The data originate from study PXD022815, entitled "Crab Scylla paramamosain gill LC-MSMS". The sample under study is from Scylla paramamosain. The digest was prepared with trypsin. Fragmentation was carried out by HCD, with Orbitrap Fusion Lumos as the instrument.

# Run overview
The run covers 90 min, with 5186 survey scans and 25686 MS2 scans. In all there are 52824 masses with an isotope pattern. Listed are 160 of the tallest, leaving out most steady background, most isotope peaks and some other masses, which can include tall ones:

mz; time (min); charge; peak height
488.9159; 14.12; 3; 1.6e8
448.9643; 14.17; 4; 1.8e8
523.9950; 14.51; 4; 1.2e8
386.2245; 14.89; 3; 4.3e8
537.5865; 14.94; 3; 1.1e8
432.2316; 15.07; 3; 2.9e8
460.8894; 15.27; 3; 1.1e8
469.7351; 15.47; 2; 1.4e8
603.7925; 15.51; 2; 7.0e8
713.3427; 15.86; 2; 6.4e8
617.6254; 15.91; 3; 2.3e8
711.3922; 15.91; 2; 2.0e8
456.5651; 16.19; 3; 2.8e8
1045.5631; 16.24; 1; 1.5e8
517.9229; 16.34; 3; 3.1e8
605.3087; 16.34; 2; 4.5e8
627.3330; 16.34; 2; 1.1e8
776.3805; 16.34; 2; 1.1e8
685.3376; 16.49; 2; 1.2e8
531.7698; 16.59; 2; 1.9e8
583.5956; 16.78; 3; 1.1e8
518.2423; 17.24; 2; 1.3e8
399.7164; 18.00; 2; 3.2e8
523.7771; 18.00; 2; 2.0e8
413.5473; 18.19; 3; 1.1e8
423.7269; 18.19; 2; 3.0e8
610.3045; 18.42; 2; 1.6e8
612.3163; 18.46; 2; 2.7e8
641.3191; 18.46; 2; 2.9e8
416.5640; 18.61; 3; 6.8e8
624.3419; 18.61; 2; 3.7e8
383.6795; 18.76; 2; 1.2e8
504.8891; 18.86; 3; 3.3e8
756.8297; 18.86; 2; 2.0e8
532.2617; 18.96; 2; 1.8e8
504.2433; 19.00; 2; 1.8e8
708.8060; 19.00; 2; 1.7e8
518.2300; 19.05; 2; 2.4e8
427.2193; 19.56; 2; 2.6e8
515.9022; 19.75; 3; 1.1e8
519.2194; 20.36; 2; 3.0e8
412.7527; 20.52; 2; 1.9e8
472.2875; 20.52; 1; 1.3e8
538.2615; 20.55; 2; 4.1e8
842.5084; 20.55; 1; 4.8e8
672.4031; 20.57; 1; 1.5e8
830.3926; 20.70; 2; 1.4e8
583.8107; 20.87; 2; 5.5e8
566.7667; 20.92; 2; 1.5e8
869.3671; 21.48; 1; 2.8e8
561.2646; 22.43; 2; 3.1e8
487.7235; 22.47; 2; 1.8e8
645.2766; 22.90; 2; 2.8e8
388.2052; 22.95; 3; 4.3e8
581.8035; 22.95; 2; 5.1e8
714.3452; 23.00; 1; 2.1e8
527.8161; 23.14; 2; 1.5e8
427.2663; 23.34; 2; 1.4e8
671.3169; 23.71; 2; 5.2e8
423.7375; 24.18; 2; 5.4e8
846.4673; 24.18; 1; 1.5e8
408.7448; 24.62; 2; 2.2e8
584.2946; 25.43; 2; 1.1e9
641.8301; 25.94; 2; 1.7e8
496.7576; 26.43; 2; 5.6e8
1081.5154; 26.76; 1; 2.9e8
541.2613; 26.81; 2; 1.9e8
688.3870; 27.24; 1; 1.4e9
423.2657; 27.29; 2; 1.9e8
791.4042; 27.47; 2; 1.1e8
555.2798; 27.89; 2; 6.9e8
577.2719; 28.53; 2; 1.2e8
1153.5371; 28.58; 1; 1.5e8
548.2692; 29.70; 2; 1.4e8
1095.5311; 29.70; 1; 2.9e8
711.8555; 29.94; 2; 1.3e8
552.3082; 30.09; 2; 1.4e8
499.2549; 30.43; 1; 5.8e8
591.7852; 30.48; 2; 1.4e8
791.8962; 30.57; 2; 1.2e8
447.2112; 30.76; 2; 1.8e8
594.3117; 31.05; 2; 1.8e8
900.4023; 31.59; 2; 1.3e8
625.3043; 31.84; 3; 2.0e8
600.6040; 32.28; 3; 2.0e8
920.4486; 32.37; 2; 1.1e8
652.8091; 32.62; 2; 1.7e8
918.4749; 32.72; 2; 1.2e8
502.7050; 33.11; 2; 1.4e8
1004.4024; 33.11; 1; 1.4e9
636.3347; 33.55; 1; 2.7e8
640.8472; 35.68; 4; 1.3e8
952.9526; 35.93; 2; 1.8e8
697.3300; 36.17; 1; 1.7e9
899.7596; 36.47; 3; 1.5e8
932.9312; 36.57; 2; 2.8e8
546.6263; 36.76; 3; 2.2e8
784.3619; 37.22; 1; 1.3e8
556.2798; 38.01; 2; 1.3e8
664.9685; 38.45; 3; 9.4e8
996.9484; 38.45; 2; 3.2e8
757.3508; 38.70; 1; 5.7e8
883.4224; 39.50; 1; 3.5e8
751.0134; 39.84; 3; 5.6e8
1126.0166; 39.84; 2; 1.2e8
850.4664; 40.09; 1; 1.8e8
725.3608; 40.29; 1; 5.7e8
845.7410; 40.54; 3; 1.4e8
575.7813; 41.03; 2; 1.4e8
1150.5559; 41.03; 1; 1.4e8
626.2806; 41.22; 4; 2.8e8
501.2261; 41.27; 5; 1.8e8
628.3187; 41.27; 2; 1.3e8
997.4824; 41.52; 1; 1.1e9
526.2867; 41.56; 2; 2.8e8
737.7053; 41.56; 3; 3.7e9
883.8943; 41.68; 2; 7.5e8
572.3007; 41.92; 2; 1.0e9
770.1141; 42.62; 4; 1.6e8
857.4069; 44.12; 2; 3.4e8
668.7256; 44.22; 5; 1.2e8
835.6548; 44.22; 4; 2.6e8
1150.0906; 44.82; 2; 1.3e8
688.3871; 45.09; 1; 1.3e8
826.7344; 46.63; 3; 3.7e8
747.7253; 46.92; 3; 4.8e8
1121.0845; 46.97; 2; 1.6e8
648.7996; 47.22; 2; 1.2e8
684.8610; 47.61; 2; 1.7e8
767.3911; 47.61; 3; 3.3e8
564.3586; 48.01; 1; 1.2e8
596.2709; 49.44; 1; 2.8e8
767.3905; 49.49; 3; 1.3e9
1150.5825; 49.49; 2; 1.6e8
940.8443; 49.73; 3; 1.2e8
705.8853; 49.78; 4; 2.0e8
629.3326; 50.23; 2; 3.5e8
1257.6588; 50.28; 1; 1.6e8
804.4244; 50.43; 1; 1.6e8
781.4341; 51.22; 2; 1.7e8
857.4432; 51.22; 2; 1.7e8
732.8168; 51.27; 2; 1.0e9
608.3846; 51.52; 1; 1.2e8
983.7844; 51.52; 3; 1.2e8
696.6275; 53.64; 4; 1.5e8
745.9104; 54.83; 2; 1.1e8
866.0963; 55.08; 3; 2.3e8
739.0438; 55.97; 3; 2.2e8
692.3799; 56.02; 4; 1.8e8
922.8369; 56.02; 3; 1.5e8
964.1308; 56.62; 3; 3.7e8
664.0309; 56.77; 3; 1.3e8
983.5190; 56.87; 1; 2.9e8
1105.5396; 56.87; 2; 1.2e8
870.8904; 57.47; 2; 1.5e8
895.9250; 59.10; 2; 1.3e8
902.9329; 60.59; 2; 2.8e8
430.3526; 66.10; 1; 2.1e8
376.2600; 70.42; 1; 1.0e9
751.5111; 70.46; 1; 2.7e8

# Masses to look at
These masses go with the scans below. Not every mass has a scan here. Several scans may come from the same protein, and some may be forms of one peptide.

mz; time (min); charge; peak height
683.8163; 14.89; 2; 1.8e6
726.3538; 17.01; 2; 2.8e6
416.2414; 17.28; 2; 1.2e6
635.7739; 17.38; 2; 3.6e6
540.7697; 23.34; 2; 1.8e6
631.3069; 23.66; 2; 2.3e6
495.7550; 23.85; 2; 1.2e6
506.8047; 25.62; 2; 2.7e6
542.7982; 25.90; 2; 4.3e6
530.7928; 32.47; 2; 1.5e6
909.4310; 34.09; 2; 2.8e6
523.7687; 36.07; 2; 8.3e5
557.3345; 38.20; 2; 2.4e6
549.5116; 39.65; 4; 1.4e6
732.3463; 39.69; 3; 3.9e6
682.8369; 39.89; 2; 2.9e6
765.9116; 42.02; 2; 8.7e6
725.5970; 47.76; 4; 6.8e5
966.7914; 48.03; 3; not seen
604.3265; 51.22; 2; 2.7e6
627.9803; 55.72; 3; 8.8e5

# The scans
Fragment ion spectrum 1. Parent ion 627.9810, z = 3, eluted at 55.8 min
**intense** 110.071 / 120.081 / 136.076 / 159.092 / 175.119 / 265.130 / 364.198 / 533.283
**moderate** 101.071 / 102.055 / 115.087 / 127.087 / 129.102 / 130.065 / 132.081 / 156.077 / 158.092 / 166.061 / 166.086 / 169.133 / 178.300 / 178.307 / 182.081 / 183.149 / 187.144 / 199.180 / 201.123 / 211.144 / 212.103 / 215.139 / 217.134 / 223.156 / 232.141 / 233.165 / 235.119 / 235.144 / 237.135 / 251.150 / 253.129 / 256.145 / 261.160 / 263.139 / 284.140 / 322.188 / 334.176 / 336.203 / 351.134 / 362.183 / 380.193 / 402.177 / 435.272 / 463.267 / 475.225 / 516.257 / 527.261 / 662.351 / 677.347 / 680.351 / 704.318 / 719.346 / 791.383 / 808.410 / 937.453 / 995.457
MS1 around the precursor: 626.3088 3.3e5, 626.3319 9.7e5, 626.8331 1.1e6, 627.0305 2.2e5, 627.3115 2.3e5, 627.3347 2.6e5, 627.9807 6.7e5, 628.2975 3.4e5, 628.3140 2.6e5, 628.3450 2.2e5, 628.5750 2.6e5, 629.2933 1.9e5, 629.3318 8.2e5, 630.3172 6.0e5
Proposed peptide: KFDLSAPWEQFPNFR
Posterior probability: 0.99
Labelled peaks: 120.081: immonium F | 159.092: immonium W | 533.283: y_4 | 175.119: y_1 | 680.351: y_5 | 662.351: b_6 | 808.410: y_6 | 937.453: y_7 | 516.257: y_4-NH3 | 102.055: immonium E | 158.092: y_1-NH3 | 791.383: y_6-NH3 | 322.188: y_2 | 101.071: immonium Q

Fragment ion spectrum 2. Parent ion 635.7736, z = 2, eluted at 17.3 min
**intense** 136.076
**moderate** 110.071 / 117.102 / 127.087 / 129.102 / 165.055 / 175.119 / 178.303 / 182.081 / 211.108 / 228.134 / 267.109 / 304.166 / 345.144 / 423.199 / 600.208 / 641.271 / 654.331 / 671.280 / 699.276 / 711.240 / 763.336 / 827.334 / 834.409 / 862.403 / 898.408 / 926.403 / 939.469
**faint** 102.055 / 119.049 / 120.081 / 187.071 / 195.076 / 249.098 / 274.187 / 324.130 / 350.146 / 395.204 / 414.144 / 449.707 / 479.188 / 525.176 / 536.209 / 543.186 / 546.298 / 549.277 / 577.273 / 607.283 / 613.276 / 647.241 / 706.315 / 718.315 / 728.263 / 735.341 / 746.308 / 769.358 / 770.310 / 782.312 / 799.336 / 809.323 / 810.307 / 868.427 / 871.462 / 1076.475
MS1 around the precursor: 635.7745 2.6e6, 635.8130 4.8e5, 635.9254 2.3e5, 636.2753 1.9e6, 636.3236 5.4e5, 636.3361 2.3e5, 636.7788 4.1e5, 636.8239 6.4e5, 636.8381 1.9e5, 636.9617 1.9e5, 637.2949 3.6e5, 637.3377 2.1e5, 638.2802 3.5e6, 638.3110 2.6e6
Proposed peptide: VQM(+15.99)EHEGVYY
Posterior probability: 0.99
Labelled peaks: 136.076: immonium Y | 827.334: b_7 | 110.071: immonium H | 182.081: y_1 | 763.336: b_7-CH4SO | 898.408: a_8 | 345.144: y_2 | 862.403: b_8-CH4SO | 926.403: b_8 | 267.109: internal EH | 228.134: b_2 | 641.271: b_5 | 423.199: internal HEGV | 211.108: b_2-NH3 | 706.315: b_6-CH4SO | 770.310: b_6 | 613.276: a_5 | 799.336: a_7 | 324.130: internal HEG | 810.307: b_7-NH3 | 414.144: internal M(+15.99)EH | 809.323: b_7-H2O | 187.071: internal EG | 249.098: internal EH-H2O | 577.273: b_5-CH4SO | 543.186: internal M(+15.99)EHE | 102.055: immonium E

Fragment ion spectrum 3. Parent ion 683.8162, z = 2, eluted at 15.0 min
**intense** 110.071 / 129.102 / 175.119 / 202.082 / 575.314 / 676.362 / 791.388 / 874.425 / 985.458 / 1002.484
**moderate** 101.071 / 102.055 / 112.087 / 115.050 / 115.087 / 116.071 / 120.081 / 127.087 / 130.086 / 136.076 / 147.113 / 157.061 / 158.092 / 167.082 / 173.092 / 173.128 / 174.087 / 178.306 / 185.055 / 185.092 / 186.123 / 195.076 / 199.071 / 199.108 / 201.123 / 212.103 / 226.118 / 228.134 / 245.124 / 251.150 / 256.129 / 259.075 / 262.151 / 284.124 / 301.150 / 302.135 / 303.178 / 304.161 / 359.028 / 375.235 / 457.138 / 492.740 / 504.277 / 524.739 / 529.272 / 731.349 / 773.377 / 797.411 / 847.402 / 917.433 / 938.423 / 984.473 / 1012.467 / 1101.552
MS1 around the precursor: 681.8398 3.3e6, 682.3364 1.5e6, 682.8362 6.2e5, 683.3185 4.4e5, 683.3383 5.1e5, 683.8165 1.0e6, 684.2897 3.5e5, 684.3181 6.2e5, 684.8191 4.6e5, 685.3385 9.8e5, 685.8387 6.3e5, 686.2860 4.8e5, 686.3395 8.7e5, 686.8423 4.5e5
Proposed peptide: SNVQM(+15.99)DTAEISR
Posterior probability: 0.99
Labelled peaks: 202.082: b_2 | 874.425: y_8-CH4SO | 175.119: y_1 | 676.362: y_6 | 1002.484: y_9-CH4SO | 791.388: y_7 | 575.314: y_5 | 375.235: y_3 | 262.151: y_2 | 504.277: y_4 | 185.055: b_2-NH3 | 301.150: b_3 | 938.423: y_8 | 1101.552: y_10-CH4SO | 158.092: y_1-NH3 | 284.124: b_3-NH3 | 101.071: immonium Q | 174.087: a_2 | 245.124: y_2-NH3 | 228.134: internal VQ | 524.739: y_9-H2O++ | 302.135: internal TAE | 112.087: immonium R-NH3 | 773.377: y_7-H2O | 102.055: immonium E | 173.128: internal IS-CO | 201.123: internal IS | 173.092: internal TA

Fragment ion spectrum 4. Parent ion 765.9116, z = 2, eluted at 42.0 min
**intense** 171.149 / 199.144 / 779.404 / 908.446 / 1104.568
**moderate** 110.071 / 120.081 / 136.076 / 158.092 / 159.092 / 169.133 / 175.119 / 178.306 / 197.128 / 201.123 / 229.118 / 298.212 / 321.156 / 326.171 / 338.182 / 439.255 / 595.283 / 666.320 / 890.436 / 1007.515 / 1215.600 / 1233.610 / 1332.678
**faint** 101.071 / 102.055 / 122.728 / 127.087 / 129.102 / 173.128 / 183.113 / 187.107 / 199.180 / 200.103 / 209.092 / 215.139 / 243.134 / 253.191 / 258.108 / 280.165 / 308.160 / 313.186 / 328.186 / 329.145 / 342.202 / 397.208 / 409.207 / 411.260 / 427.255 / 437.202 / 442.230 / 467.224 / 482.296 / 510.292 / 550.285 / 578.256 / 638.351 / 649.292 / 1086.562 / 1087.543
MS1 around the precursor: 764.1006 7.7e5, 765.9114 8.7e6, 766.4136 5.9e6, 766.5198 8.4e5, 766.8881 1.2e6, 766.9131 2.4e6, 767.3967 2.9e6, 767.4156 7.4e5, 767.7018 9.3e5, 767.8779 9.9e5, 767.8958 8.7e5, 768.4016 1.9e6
Proposed peptide: VVVEPVELAQEYR
Posterior probability: 0.99
Labelled peaks: 1104.568: y_9 | 199.144: b_2 | 171.149: a_2 | 908.446: y_7 | 779.404: y_6 | 326.171: internal VEP | 338.182: y_2 | 666.320: y_5 | 169.133: internal PV-CO | 1332.678: y_11 | 1007.515: y_8 | 1233.610: y_10 | 175.119: y_1 | 229.118: internal VE | 197.128: internal PV | 136.076: immonium Y | 201.123: internal VE-CO | 298.212: b_3 | 439.255: internal PVEL | 595.283: y_4 | 1215.600: y_10-H2O | 321.156: y_2-NH3 | 890.436: y_7-H2O | 158.092: y_1-NH3 | 510.292: internal PVELA | 467.224: y_3 | 1087.543: y_9-NH3 | 329.145: internal AQE | 258.108: internal QE | 328.186: internal VVE | 578.256: y_4-NH3 | 200.103: internal AQ | 215.139: internal EL-CO | 243.134: internal EL | 638.351: internal PVELAQ | 313.186: internal LAQ | 442.230: internal ELAQ | 649.292: y_5-NH3 | 102.055: immonium E | 1086.562: y_9-H2O | 101.071: immonium Q | 342.202: internal VEL | 308.160: internal VEP-H2O | 427.255: b_4

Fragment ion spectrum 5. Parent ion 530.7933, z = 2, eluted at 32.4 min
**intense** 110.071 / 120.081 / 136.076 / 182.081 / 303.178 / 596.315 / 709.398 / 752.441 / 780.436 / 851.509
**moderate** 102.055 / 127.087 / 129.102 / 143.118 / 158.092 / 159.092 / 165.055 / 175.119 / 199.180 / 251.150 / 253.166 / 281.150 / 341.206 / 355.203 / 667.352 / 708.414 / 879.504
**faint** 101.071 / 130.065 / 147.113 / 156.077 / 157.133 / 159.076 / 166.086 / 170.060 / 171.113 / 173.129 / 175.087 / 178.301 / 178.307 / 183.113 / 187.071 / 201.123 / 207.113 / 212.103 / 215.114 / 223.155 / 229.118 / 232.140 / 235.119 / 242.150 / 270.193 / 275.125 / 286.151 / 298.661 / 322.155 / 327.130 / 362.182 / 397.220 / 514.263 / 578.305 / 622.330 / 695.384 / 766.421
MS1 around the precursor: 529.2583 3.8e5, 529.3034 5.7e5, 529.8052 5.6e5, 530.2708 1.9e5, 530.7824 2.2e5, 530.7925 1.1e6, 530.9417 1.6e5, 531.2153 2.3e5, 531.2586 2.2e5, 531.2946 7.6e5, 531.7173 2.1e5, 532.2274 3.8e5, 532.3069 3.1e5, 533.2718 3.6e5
Proposed peptide: LRGPGDLAVY
Posterior probability: 0.99
Labelled peaks: 780.436: b_8 | 596.315: b_6 | 752.441: a_8 | 851.509: a_9 | 709.398: b_7 | 182.081: y_1 | 136.076: immonium Y | 879.504: b_9 | 281.150: y_2 | 143.118: internal AV-CO | 355.203: b_7++ | 253.166: b_2-NH3 | 270.193: b_2 | 201.123: internal DL-CO | 229.118: internal DL | 171.113: internal AV | 327.130: internal GPGD | 298.661: b_6++ | 212.103: internal GPG | 232.140: b_5-H2O++ | 578.305: b_6-H2O

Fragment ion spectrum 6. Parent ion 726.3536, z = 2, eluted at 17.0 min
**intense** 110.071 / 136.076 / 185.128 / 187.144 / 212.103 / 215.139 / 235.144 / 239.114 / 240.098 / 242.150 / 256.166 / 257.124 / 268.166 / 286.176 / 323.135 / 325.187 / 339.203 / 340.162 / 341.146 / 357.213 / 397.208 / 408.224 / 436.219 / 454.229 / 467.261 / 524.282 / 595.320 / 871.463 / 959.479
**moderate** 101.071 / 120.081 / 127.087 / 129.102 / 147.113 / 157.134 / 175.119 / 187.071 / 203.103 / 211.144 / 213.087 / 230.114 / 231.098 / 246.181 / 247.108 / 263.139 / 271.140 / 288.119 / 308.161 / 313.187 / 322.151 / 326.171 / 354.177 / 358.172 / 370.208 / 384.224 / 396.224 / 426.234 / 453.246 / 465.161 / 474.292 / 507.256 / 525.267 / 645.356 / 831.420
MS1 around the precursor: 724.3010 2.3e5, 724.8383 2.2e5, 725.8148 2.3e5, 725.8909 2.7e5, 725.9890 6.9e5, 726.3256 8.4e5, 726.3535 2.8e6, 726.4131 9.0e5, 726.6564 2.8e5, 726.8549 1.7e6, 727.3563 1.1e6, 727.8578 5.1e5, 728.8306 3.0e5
Proposed peptide: VYTEGAGEGNVEVK
Posterior probability: 0.99
Labelled peaks: 136.076: immonium Y | 235.144: a_2 | 357.213: y_3-H2O | 959.479: y_10 | 263.139: b_2 | 831.420: y_8 | 645.356: y_6 | 129.102: y_1-H2O | 147.113: y_1 | 271.140: internal GNV | 246.181: y_2 | 288.119: internal TEG | 474.292: y_4

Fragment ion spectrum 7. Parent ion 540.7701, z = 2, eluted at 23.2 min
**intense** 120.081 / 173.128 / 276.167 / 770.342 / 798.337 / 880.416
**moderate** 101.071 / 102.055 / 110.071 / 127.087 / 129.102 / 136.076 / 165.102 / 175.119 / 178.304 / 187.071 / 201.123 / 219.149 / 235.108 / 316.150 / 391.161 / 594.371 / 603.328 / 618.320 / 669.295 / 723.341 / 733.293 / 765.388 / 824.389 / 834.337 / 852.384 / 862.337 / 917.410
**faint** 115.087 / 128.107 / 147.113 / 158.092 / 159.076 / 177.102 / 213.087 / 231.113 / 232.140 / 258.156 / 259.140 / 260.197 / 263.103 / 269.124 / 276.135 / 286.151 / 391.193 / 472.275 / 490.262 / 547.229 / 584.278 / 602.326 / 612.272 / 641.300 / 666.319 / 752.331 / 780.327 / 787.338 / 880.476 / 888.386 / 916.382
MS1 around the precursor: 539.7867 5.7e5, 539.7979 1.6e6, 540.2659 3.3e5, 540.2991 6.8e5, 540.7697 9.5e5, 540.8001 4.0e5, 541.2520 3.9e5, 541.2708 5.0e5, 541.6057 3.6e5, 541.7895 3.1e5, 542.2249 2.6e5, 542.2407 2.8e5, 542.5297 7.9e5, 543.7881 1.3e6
Proposed peptide: TVDFQVDTR
Posterior probability: 0.99
Labelled peaks: 120.081: immonium F | 173.128: a_2 | 880.416: y_7 | 276.167: y_2 | 765.388: y_6 | 175.119: y_1 | 201.123: b_2 | 235.108: internal DF-CO | 618.320: y_5 | 101.071: immonium Q | 316.150: b_3 | 391.161: internal DFQ | 490.262: y_4 | 158.092: y_1-NH3 | 276.135: internal FQ | 263.103: internal DF | 391.193: y_3 | 258.156: y_2-H2O | 259.140: y_2-NH3

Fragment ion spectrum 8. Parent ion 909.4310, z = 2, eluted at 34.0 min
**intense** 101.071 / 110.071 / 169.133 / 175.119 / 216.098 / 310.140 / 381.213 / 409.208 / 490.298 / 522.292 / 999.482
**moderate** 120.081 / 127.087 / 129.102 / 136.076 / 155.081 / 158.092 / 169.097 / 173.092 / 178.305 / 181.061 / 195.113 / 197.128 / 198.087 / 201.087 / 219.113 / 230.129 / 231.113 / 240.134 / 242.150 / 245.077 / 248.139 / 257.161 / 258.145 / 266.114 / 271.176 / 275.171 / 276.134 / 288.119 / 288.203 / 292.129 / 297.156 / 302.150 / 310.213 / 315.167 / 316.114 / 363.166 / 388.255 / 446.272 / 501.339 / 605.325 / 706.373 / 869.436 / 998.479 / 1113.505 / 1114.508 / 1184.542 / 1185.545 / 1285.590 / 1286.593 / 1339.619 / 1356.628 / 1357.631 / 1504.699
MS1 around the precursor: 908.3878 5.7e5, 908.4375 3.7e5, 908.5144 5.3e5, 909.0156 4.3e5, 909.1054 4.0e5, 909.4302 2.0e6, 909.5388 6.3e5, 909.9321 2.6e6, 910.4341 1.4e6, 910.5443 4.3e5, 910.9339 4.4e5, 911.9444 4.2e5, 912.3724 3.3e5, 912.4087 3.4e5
Proposed peptide: VSQFATADEYTDTTLR
Posterior probability: 0.99
Labelled peaks: 490.298: y_4 | 175.119: y_1 | 101.071: immonium Q | 999.482: y_8 isotope | 998.479: y_8 | 120.081: immonium F | 869.436: y_7 | 1114.508: y_9 isotope | 1113.505: y_9 | 297.156: b_3-H2O | 1285.590: y_11 | 1184.542: y_10 | 136.076: immonium Y | 363.166: internal SQF | 1356.628: y_12 | 271.176: y_2-NH3 | 158.092: y_1-NH3 | 706.373: y_6 | 605.325: y_5 | 169.097: b_2-H2O | 288.203: y_2 | 288.119: internal TAD | 315.167: b_3 | 316.114: internal ADE

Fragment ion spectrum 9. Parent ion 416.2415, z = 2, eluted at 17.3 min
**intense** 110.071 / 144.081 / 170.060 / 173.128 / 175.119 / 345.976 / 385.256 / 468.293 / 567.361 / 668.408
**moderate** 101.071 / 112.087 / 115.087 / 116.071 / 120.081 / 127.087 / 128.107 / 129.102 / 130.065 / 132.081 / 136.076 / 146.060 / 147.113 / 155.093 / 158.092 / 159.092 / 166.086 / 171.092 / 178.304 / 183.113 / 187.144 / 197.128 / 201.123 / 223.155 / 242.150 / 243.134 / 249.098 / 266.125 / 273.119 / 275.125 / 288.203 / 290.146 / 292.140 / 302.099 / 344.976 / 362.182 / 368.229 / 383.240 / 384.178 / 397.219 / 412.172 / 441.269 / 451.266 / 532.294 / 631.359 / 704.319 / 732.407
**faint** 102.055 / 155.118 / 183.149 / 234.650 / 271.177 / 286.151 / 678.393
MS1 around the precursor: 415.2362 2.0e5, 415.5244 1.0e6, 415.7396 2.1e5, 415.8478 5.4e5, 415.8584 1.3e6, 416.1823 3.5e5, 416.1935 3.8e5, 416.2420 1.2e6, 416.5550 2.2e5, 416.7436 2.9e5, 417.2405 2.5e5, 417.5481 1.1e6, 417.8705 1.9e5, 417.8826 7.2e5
Proposed peptide: VTVM(+15.99)PLR
Posterior probability: 0.99
Labelled peaks: 175.119: y_1 | 385.256: y_3 | 668.408: y_6-CH4SO | 567.361: y_5-CH4SO | 173.128: a_2 | 468.293: y_4-CH4SO | 158.092: y_1-NH3 | 368.229: y_3-NH3 | 183.113: b_2-H2O | 532.294: y_4 | 201.123: b_2 | 288.203: y_2 | 112.087: immonium R-NH3 | 631.359: y_5 | 732.407: y_6 | 271.177: y_2-NH3

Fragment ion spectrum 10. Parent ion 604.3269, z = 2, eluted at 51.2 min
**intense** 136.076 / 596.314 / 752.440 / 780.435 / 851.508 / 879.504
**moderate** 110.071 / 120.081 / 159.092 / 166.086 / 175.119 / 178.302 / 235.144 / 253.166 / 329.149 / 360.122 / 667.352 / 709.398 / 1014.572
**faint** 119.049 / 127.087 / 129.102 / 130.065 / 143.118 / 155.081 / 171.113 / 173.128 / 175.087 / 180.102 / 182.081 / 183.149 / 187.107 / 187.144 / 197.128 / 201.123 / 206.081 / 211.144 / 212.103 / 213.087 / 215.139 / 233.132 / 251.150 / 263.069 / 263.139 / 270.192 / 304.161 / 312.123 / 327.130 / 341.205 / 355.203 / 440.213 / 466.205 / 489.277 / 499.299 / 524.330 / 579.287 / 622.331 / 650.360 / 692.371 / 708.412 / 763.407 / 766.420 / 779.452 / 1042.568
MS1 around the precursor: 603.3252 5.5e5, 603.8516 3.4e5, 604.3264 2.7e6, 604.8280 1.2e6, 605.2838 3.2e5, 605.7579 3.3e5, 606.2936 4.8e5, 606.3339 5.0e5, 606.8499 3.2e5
Relative to scan 5, this peptide measures about 147.07 Da heavier. The peaks in common include scan 5's b_2, b_6, b_7, b_7++, b_8 and b_9. Moved by the same mass: that scan's y_1 to 329.149 (y_2 here).
Proposed peptide: LRGPGDLAVYF
Posterior probability: 0.99
Labelled peaks: 136.076: immonium Y | 851.508: a_9 | 780.435: b_8 | 596.314: b_6 | 879.504: b_9 | 752.440: a_8 | 120.081: immonium F | 329.149: y_2 | 709.398: b_7 | 166.086: y_1 | 1014.572: a_10 | 235.144: internal VY-CO | 253.166: b_2-NH3 | 127.087: internal GP-CO | 270.192: b_2 | 1042.568: b_10 | 327.130: internal GPGD | 763.407: b_8-NH3 | 355.203: b_7++ | 692.371: b_7-NH3 | 143.118: internal AV-CO | 263.139: internal VY | 579.287: b_6-NH3 | 155.081: internal GP | 171.113: internal AV | 212.103: internal GPG

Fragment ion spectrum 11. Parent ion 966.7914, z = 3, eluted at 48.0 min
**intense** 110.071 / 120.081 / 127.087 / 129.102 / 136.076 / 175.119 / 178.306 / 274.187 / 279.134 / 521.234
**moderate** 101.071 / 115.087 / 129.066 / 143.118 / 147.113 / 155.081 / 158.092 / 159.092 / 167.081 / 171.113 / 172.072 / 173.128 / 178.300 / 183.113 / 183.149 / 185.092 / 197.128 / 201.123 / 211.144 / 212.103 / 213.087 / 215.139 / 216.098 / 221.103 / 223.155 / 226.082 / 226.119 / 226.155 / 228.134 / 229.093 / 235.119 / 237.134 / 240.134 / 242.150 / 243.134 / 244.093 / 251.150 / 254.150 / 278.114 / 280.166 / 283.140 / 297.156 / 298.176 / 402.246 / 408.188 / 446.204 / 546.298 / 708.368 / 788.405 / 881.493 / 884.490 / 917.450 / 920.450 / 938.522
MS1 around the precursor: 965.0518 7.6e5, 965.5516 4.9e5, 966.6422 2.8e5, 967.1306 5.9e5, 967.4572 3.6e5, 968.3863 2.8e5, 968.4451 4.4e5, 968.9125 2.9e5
Proposed peptide: GNGLTLM(+15.99)HVHDGTFQENIENWVDVR as its M+1 isotope
Posterior probability: 0.50
Labelled peaks: 110.071: immonium H | 274.187: y_2 | 175.119: y_1 | 120.081: immonium F | 159.092: immonium W | 229.093: b_3 | 172.072: b_2 | 101.071: immonium Q | 917.450: y_7 | 788.405: y_6 | 158.092: y_1-NH3

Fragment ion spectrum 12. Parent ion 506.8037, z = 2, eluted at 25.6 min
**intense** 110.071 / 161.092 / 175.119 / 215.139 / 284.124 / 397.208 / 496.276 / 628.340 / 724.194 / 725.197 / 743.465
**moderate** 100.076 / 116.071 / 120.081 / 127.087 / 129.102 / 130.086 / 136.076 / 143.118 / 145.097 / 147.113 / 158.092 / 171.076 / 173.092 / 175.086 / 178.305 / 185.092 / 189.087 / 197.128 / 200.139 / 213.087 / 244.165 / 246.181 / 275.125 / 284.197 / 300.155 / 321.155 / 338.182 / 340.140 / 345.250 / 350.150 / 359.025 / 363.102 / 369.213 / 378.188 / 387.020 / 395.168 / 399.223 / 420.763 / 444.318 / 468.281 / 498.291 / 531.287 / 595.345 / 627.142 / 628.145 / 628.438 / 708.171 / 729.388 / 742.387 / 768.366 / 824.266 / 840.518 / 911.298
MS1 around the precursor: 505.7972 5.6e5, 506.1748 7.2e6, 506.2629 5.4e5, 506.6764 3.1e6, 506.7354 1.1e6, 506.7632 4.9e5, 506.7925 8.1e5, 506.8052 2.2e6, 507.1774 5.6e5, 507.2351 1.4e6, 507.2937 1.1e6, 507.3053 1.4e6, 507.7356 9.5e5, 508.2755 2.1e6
Proposed peptide: ATPDAIVVVK
Posterior probability: 0.99
Labelled peaks: 743.465: y_7 | 145.097: a_2 | 147.113: y_1 | 628.438: y_6 | 420.763: y_8++ | 129.102: y_1-H2O | 246.181: y_2 | 345.250: y_3 | 444.318: y_4 | 173.092: b_2 | 840.518: y_8 | 130.086: y_1-NH3 | 498.291: p-NH3++

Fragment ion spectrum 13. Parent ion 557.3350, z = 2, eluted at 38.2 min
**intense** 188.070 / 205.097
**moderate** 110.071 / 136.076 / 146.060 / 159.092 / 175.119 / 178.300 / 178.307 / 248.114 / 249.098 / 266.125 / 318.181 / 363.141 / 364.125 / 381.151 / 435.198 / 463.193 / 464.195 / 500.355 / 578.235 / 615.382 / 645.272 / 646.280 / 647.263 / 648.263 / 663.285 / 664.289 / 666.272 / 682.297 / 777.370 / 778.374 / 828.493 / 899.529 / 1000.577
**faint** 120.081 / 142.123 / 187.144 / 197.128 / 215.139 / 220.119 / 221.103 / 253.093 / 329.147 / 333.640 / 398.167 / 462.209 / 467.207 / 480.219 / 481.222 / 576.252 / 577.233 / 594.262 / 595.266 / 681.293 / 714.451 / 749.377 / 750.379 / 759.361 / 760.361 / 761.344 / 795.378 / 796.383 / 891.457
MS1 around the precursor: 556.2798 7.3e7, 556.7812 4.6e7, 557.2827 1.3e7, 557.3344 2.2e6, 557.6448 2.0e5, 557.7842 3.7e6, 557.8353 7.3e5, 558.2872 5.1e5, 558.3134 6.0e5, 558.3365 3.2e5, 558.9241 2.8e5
Proposed peptide: ITANVDLLVR
Posterior probability: 0.90
Labelled peaks: 899.529: y_8 | 500.355: y_4 | 615.382: y_5 | 828.493: y_7 | 1000.577: y_9 | 175.119: y_1 | 187.144: a_2 | 197.128: b_2-H2O | 714.451: y_6 | 215.139: b_2

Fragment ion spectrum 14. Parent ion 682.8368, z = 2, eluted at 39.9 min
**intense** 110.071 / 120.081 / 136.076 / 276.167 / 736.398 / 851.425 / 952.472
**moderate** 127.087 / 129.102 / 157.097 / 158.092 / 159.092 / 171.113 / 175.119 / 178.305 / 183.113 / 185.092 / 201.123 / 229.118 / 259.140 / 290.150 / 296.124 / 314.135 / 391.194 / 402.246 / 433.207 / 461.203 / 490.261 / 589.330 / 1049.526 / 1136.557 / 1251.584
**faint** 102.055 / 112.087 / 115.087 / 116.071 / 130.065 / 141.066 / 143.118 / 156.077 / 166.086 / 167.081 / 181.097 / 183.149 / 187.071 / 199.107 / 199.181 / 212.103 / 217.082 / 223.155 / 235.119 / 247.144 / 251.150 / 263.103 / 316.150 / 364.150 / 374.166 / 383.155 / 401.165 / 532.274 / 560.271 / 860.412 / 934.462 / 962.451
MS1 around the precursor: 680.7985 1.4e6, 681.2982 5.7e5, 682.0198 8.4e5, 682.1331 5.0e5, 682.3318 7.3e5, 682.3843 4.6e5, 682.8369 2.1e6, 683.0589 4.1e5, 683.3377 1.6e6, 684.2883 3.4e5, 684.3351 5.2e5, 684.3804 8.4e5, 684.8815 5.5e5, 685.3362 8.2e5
Proposed peptide: IDSPTDFVVDTR
Posterior probability: 0.99
Labelled peaks: 276.167: y_2 | 736.398: y_6 | 952.472: y_8 | 851.425: y_7 | 120.081: immonium F | 175.119: y_1 | 229.118: b_2 | 1049.526: y_9 | 589.330: y_5 | 201.123: a_2 | 1136.557: y_10 | 314.135: internal PTD | 490.261: y_4 | 1251.584: y_11 | 171.113: internal PT-CO | 157.097: internal SP-CO | 185.092: internal SP | 461.203: internal PTDF | 391.194: y_3 | 296.124: internal PTD-H2O | 158.092: y_1-NH3 | 259.140: y_2-NH3 | 199.107: internal PT | 263.103: internal DF | 934.462: y_8-H2O | 217.082: internal TD | 401.165: internal DSPT | 364.150: internal TDF | 374.166: y_3-NH3 | 560.271: y_10-NH3++ | 181.097: internal PT-H2O | 316.150: b_3 | 247.144: internal FV | 112.087: immonium R-NH3 | 167.081: internal SP-H2O

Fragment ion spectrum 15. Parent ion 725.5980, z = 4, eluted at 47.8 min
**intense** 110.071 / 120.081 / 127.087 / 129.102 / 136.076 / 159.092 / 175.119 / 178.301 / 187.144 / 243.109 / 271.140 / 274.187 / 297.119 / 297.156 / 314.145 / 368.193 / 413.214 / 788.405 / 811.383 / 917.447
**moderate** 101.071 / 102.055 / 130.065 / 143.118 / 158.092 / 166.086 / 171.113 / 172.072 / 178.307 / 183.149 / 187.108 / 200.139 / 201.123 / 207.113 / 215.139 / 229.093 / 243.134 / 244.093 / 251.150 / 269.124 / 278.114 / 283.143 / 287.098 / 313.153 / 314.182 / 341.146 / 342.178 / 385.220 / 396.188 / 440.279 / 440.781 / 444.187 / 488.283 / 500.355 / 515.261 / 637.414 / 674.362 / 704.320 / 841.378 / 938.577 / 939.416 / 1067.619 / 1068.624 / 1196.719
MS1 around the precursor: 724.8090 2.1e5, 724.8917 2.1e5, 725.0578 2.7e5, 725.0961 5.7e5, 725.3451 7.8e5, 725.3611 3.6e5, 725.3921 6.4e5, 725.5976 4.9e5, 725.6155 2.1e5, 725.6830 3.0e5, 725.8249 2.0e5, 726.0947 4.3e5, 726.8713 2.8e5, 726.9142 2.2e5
Proposed peptide: GNGLTLM(+15.99)HVHDGTFQENIENWVDVR as its M+2 isotope
Posterior probability: 0.90
Labelled peaks: 120.081: immonium F | 110.071: immonium H | 274.187: y_2 | 159.092: immonium W | 175.119: y_1 | 788.405: y_6 | 917.447: y_7 | 342.178: b_4 | 314.182: a_4 | 488.283: y_4 | 229.093: b_3 | 101.071: immonium Q | 674.362: y_5 | 172.072: b_2 | 102.055: immonium E | 158.092: y_1-NH3

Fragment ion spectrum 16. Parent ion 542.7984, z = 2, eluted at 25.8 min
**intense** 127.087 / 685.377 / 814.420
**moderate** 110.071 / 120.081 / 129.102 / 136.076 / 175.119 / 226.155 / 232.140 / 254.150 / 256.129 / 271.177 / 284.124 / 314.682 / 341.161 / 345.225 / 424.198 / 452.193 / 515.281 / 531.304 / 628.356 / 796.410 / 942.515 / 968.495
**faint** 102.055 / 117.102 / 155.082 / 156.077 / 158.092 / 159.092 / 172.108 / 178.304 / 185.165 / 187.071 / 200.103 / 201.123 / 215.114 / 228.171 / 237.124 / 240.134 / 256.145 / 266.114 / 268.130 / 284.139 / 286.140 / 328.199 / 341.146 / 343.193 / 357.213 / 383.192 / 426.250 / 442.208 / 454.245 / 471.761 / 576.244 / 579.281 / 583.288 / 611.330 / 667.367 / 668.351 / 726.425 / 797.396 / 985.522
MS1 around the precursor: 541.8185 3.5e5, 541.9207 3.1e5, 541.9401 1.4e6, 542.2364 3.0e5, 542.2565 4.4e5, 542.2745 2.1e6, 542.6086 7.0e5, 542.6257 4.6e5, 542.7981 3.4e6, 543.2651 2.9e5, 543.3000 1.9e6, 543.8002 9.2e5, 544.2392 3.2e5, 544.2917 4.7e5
Proposed peptide: VK(+43.01)EGPWLGR
Posterior probability: 0.60
Close rivals: (+43.01)-VKEGPWLGR (0.25)
Labelled peaks (top candidate): 814.420: y_7 | 685.377: y_6 | 127.087: internal GP-CO | 628.356: y_5 | 968.495: y_8-NH3 | 796.410: y_7-H2O | 254.150: b_2-NH3 | 232.140: y_2 | 175.119: y_1 | 345.225: y_3 | 531.304: y_4 | 271.177: b_2 | 284.124: internal EGP | 341.161: internal GPW | 314.682: y_5++ | 284.139: internal PW | 668.351: y_6-NH3 | 256.145: internal PW-CO | 797.396: y_7-NH3 | 383.192: b_3-NH3 | 159.092: immonium W | 102.055: immonium E | 454.245: internal GPWL | 343.193: y_6++ | 985.522: y_8 | 158.092: y_1-NH3 | 155.082: internal GP | 611.330: y_5-NH3 | 328.199: y_3-NH3 | 266.114: internal EGP-H2O | 187.071: internal EG | 215.114: y_2-NH3

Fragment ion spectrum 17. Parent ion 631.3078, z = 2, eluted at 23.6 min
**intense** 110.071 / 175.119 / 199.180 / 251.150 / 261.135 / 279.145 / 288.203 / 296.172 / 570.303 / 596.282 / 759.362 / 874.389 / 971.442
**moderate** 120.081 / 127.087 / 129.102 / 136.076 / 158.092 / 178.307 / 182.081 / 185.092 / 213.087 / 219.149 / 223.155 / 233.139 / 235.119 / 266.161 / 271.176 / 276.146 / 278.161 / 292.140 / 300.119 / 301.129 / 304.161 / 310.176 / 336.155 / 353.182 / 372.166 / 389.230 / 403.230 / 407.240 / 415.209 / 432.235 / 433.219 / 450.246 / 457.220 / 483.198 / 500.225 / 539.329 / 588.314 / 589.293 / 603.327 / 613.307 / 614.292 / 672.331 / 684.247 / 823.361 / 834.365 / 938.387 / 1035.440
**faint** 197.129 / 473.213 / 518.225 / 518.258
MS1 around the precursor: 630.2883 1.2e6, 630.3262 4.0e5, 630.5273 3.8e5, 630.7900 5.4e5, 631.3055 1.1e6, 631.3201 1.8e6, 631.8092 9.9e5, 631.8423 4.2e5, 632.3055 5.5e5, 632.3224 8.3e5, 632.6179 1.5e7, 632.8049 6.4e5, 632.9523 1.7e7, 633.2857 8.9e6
Proposed peptide: LIPDSM(+15.99)ADDIR
Posterior probability: 0.99
Labelled peaks: 288.203: y_2 | 971.442: y_9-CH4SO | 759.362: y_7-CH4SO | 175.119: y_1 | 874.389: y_8-CH4SO | 199.180: a_2 | 403.230: y_3 | 938.387: y_8 | 589.293: y_5 | 823.361: y_7 | 1035.440: y_9 | 158.092: y_1-NH3 | 672.331: y_6-CH4SO | 271.176: y_2-NH3 | 518.258: y_4 | 518.225: y_9++

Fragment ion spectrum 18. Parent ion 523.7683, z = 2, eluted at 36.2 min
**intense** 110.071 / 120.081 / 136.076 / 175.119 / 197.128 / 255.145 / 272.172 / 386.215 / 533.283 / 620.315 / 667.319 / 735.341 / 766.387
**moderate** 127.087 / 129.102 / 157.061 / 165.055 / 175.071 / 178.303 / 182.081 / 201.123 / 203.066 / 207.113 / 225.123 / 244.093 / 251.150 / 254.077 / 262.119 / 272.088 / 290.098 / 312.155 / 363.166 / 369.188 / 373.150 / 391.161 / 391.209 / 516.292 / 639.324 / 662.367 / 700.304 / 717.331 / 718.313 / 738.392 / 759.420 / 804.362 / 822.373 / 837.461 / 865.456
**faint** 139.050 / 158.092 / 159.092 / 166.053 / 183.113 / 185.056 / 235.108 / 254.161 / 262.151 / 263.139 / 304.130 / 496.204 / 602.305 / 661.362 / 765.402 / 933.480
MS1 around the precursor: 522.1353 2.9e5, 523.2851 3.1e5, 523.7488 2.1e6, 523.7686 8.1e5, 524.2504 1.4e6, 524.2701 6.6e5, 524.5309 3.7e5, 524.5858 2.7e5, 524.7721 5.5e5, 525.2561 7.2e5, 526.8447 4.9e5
Proposed peptide: AYRFEVVY
Posterior probability: 0.95
Labelled peaks: 667.319: b_5 | 136.076: immonium Y | 766.387: b_6 | 120.081: immonium F | 738.392: a_6 | 182.081: y_1 | 837.461: a_7 | 639.324: a_5 | 207.113: a_2 | 865.456: b_7 | 391.209: b_3 | 235.108: b_2 | 263.139: y_2-H2O

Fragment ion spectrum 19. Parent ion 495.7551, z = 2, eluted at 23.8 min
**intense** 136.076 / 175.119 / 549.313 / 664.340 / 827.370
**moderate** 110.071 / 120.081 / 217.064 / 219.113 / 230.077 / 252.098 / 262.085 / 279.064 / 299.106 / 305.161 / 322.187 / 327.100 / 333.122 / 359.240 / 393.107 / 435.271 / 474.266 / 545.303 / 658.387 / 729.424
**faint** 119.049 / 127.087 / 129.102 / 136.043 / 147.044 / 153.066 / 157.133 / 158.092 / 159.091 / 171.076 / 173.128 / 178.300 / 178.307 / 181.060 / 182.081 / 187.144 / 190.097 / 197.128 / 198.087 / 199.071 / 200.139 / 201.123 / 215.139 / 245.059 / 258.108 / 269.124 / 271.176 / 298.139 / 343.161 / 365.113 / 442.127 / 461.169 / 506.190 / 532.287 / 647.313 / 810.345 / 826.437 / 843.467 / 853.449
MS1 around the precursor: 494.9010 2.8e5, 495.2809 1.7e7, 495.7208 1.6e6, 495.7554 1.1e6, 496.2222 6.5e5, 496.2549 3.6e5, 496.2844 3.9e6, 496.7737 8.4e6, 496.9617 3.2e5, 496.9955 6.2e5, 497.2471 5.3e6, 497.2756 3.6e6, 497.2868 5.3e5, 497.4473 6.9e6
Proposed peptide: M(+15.99)NALADALR
Posterior probability: 0.99
Labelled peaks: 175.119: y_1 | 545.303: y_5 | 658.387: y_6 | 359.240: y_3 | 729.424: y_7 | 262.085: b_2 | 333.122: b_3 | 474.266: y_4 | 158.092: y_1-NH3 | 843.467: y_8 | 245.059: b_2-NH3 | 271.176: y_2-NH3 | 198.087: b_2-CH4SO | 269.124: b_3-CH4SO | 258.108: internal ADA | 826.437: y_8-NH3

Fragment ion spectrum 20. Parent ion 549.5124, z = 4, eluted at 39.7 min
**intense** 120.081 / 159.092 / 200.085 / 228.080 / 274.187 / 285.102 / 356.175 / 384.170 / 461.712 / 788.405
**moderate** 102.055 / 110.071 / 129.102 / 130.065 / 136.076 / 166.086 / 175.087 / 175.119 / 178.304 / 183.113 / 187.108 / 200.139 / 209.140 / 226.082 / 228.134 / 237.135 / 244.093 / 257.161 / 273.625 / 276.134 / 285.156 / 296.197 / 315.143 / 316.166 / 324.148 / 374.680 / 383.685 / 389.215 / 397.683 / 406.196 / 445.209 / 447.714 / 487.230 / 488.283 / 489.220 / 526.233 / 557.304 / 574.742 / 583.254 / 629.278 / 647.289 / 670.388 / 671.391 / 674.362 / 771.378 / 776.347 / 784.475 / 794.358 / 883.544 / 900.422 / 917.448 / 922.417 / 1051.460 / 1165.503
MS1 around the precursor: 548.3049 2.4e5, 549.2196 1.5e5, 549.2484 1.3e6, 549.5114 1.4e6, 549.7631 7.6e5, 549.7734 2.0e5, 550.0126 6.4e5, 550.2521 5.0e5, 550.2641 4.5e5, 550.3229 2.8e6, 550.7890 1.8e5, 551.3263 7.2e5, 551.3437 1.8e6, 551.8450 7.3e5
Proposed peptide: HVHDGTFQENIENWVDVR
Posterior probability: 0.99
Labelled peaks: 274.187: y_2 | 159.092: immonium W | 461.712: b_8++ | 788.405: y_6 | 120.081: immonium F | 110.071: immonium H | 175.119: y_1 | 389.215: y_3 | 526.233: b_9++ | 488.283: y_4 | 583.254: b_10++ | 794.358: b_7 | 674.362: y_5 | 917.448: y_7 | 647.289: b_6 | 629.278: b_6-H2O | 922.417: b_8 | 102.055: immonium E | 776.347: b_7-H2O | 315.143: b_6-H2O++ | 771.378: y_6-NH3 | 237.135: b_2 | 397.683: b_7++ | 900.422: y_7-NH3 | 226.082: internal EN-H2O | 1165.503: b_10 | 1051.460: b_9 | 324.148: b_6++ | 200.139: internal NI-CO | 276.134: internal FQ | 257.161: y_2-NH3 | 574.742: b_10-NH3++ | 489.220: b_4 | 244.093: internal EN | 209.140: a_2 | 228.134: internal NI | 273.625: b_5++

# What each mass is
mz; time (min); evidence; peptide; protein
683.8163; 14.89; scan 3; SNVQM(+15.99)DTAEISR; Basement membrane-specific heparan sulfate proteoglycan core protein-like (A0AAW0UHW4)
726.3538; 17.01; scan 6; VYTEGAGEGNVEVK; Calponin-homology (CH) domain-containing protein (A0AAW0TUK1)
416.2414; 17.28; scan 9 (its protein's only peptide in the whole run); VTVM(+15.99)PLR; Cyclase (A0AAW0UBV7) (rests on one peptide)
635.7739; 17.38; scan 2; VQM(+15.99)EHEGVYY; Basement membrane-specific heparan sulfate proteoglycan core protein-like (A0AAW0UHW4)
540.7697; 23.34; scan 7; TVDFQVDTR; Calponin-homology (CH) domain-containing protein (A0AAW0TUK1)
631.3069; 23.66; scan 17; LIPDSM(+15.99)ADDIR; 40S ribosomal protein S3a (D2DT31)
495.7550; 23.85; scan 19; M(+15.99)NALADALR; 40S ribosomal protein S15a (A0AAW0T7Y9)
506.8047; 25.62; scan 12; ATPDAIVVVK; Basement membrane-specific heparan sulfate proteoglycan core protein-like (A0AAW0UHW4)
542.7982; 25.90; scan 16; VK(+43.01)EGPWLGR (site uncertain); Basement membrane-specific heparan sulfate proteoglycan core protein-like (A0AAW0UHW4)
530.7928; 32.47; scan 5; LRGPGDLAVY; Basement membrane-specific heparan sulfate proteoglycan core protein-like (A0AAW0UHW4)
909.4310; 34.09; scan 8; VSQFATADEYTDTTLR; Ig-like domain-containing protein (A0AAW0TXX7)
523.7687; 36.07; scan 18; AYRFEVVY; NADH dehydrogenase [ubiquinone] iron-sulfur protein 3, mitochondrial (A0AAW0UHQ7)
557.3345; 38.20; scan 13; ITANVDLLVR; Ig-like domain-containing protein (A0AAW0TXX7)
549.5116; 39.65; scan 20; HVHDGTFQENIENWVDVR; Basement membrane-specific heparan sulfate proteoglycan core protein-like (A0AAW0UHW4)
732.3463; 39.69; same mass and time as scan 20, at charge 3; HVHDGTFQENIENWVDVR; Basement membrane-specific heparan sulfate proteoglycan core protein-like (A0AAW0UHW4)
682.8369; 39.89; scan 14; IDSPTDFVVDTR; Calponin-homology (CH) domain-containing protein (A0AAW0TUK1)
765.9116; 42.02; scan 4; VVVEPVELAQEYR; NADH dehydrogenase [ubiquinone] iron-sulfur protein 3, mitochondrial (A0AAW0UHQ7)
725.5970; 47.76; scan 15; GNGLTLM(+15.99)HVHDGTFQENIENWVDVR as its M+2 isotope; Basement membrane-specific heparan sulfate proteoglycan core protein-like (A0AAW0UHW4)
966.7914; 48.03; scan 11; GNGLTLM(+15.99)HVHDGTFQENIENWVDVR as its M+1 isotope (only a guess); Basement membrane-specific heparan sulfate proteoglycan core protein-like (A0AAW0UHW4), if the peptide is right
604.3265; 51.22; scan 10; LRGPGDLAVYF; Basement membrane-specific heparan sulfate proteoglycan core protein-like (A0AAW0UHW4)
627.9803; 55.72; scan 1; KFDLSAPWEQFPNFR; NADH dehydrogenase [ubiquinone] iron-sulfur protein 3, mitochondrial (A0AAW0UHQ7)

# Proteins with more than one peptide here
- Scans 1, 4 and 18: 3 peptides of NADH dehydrogenase [ubiquinone] iron-sulfur protein 3, mitochondrial (O3P69_004126, A0AAW0UHQ7). These scans cover residues 114-121 and 210-237 of its 251 residues.
- Scans 2, 3, 5, 10, 12, 15, 16 and 20: 8 peptides of Basement membrane-specific heparan sulfate proteoglycan core protein-like (O3P69_003489, A0AAW0UHW4). These scans cover residues 1695-1704, 2051-2060, 2162-2172, 2214-2238, 2293-2304 and 2337-2345 of its 2412 residues. Scan 11 may belong here too.
- Scans 6, 7 and 14: 3 peptides of Calponin-homology (CH) domain-containing protein (O3P69_012876, A0AAW0TUK1). These scans cover residues 499-512, 684-692 and 1062-1073 of its 1153 residues.
- Scans 8 and 13: 2 peptides of Ig-like domain-containing protein (O3P69_017703, A0AAW0TXX7). These scans cover residues 116-125 and 267-282 of its 358 residues.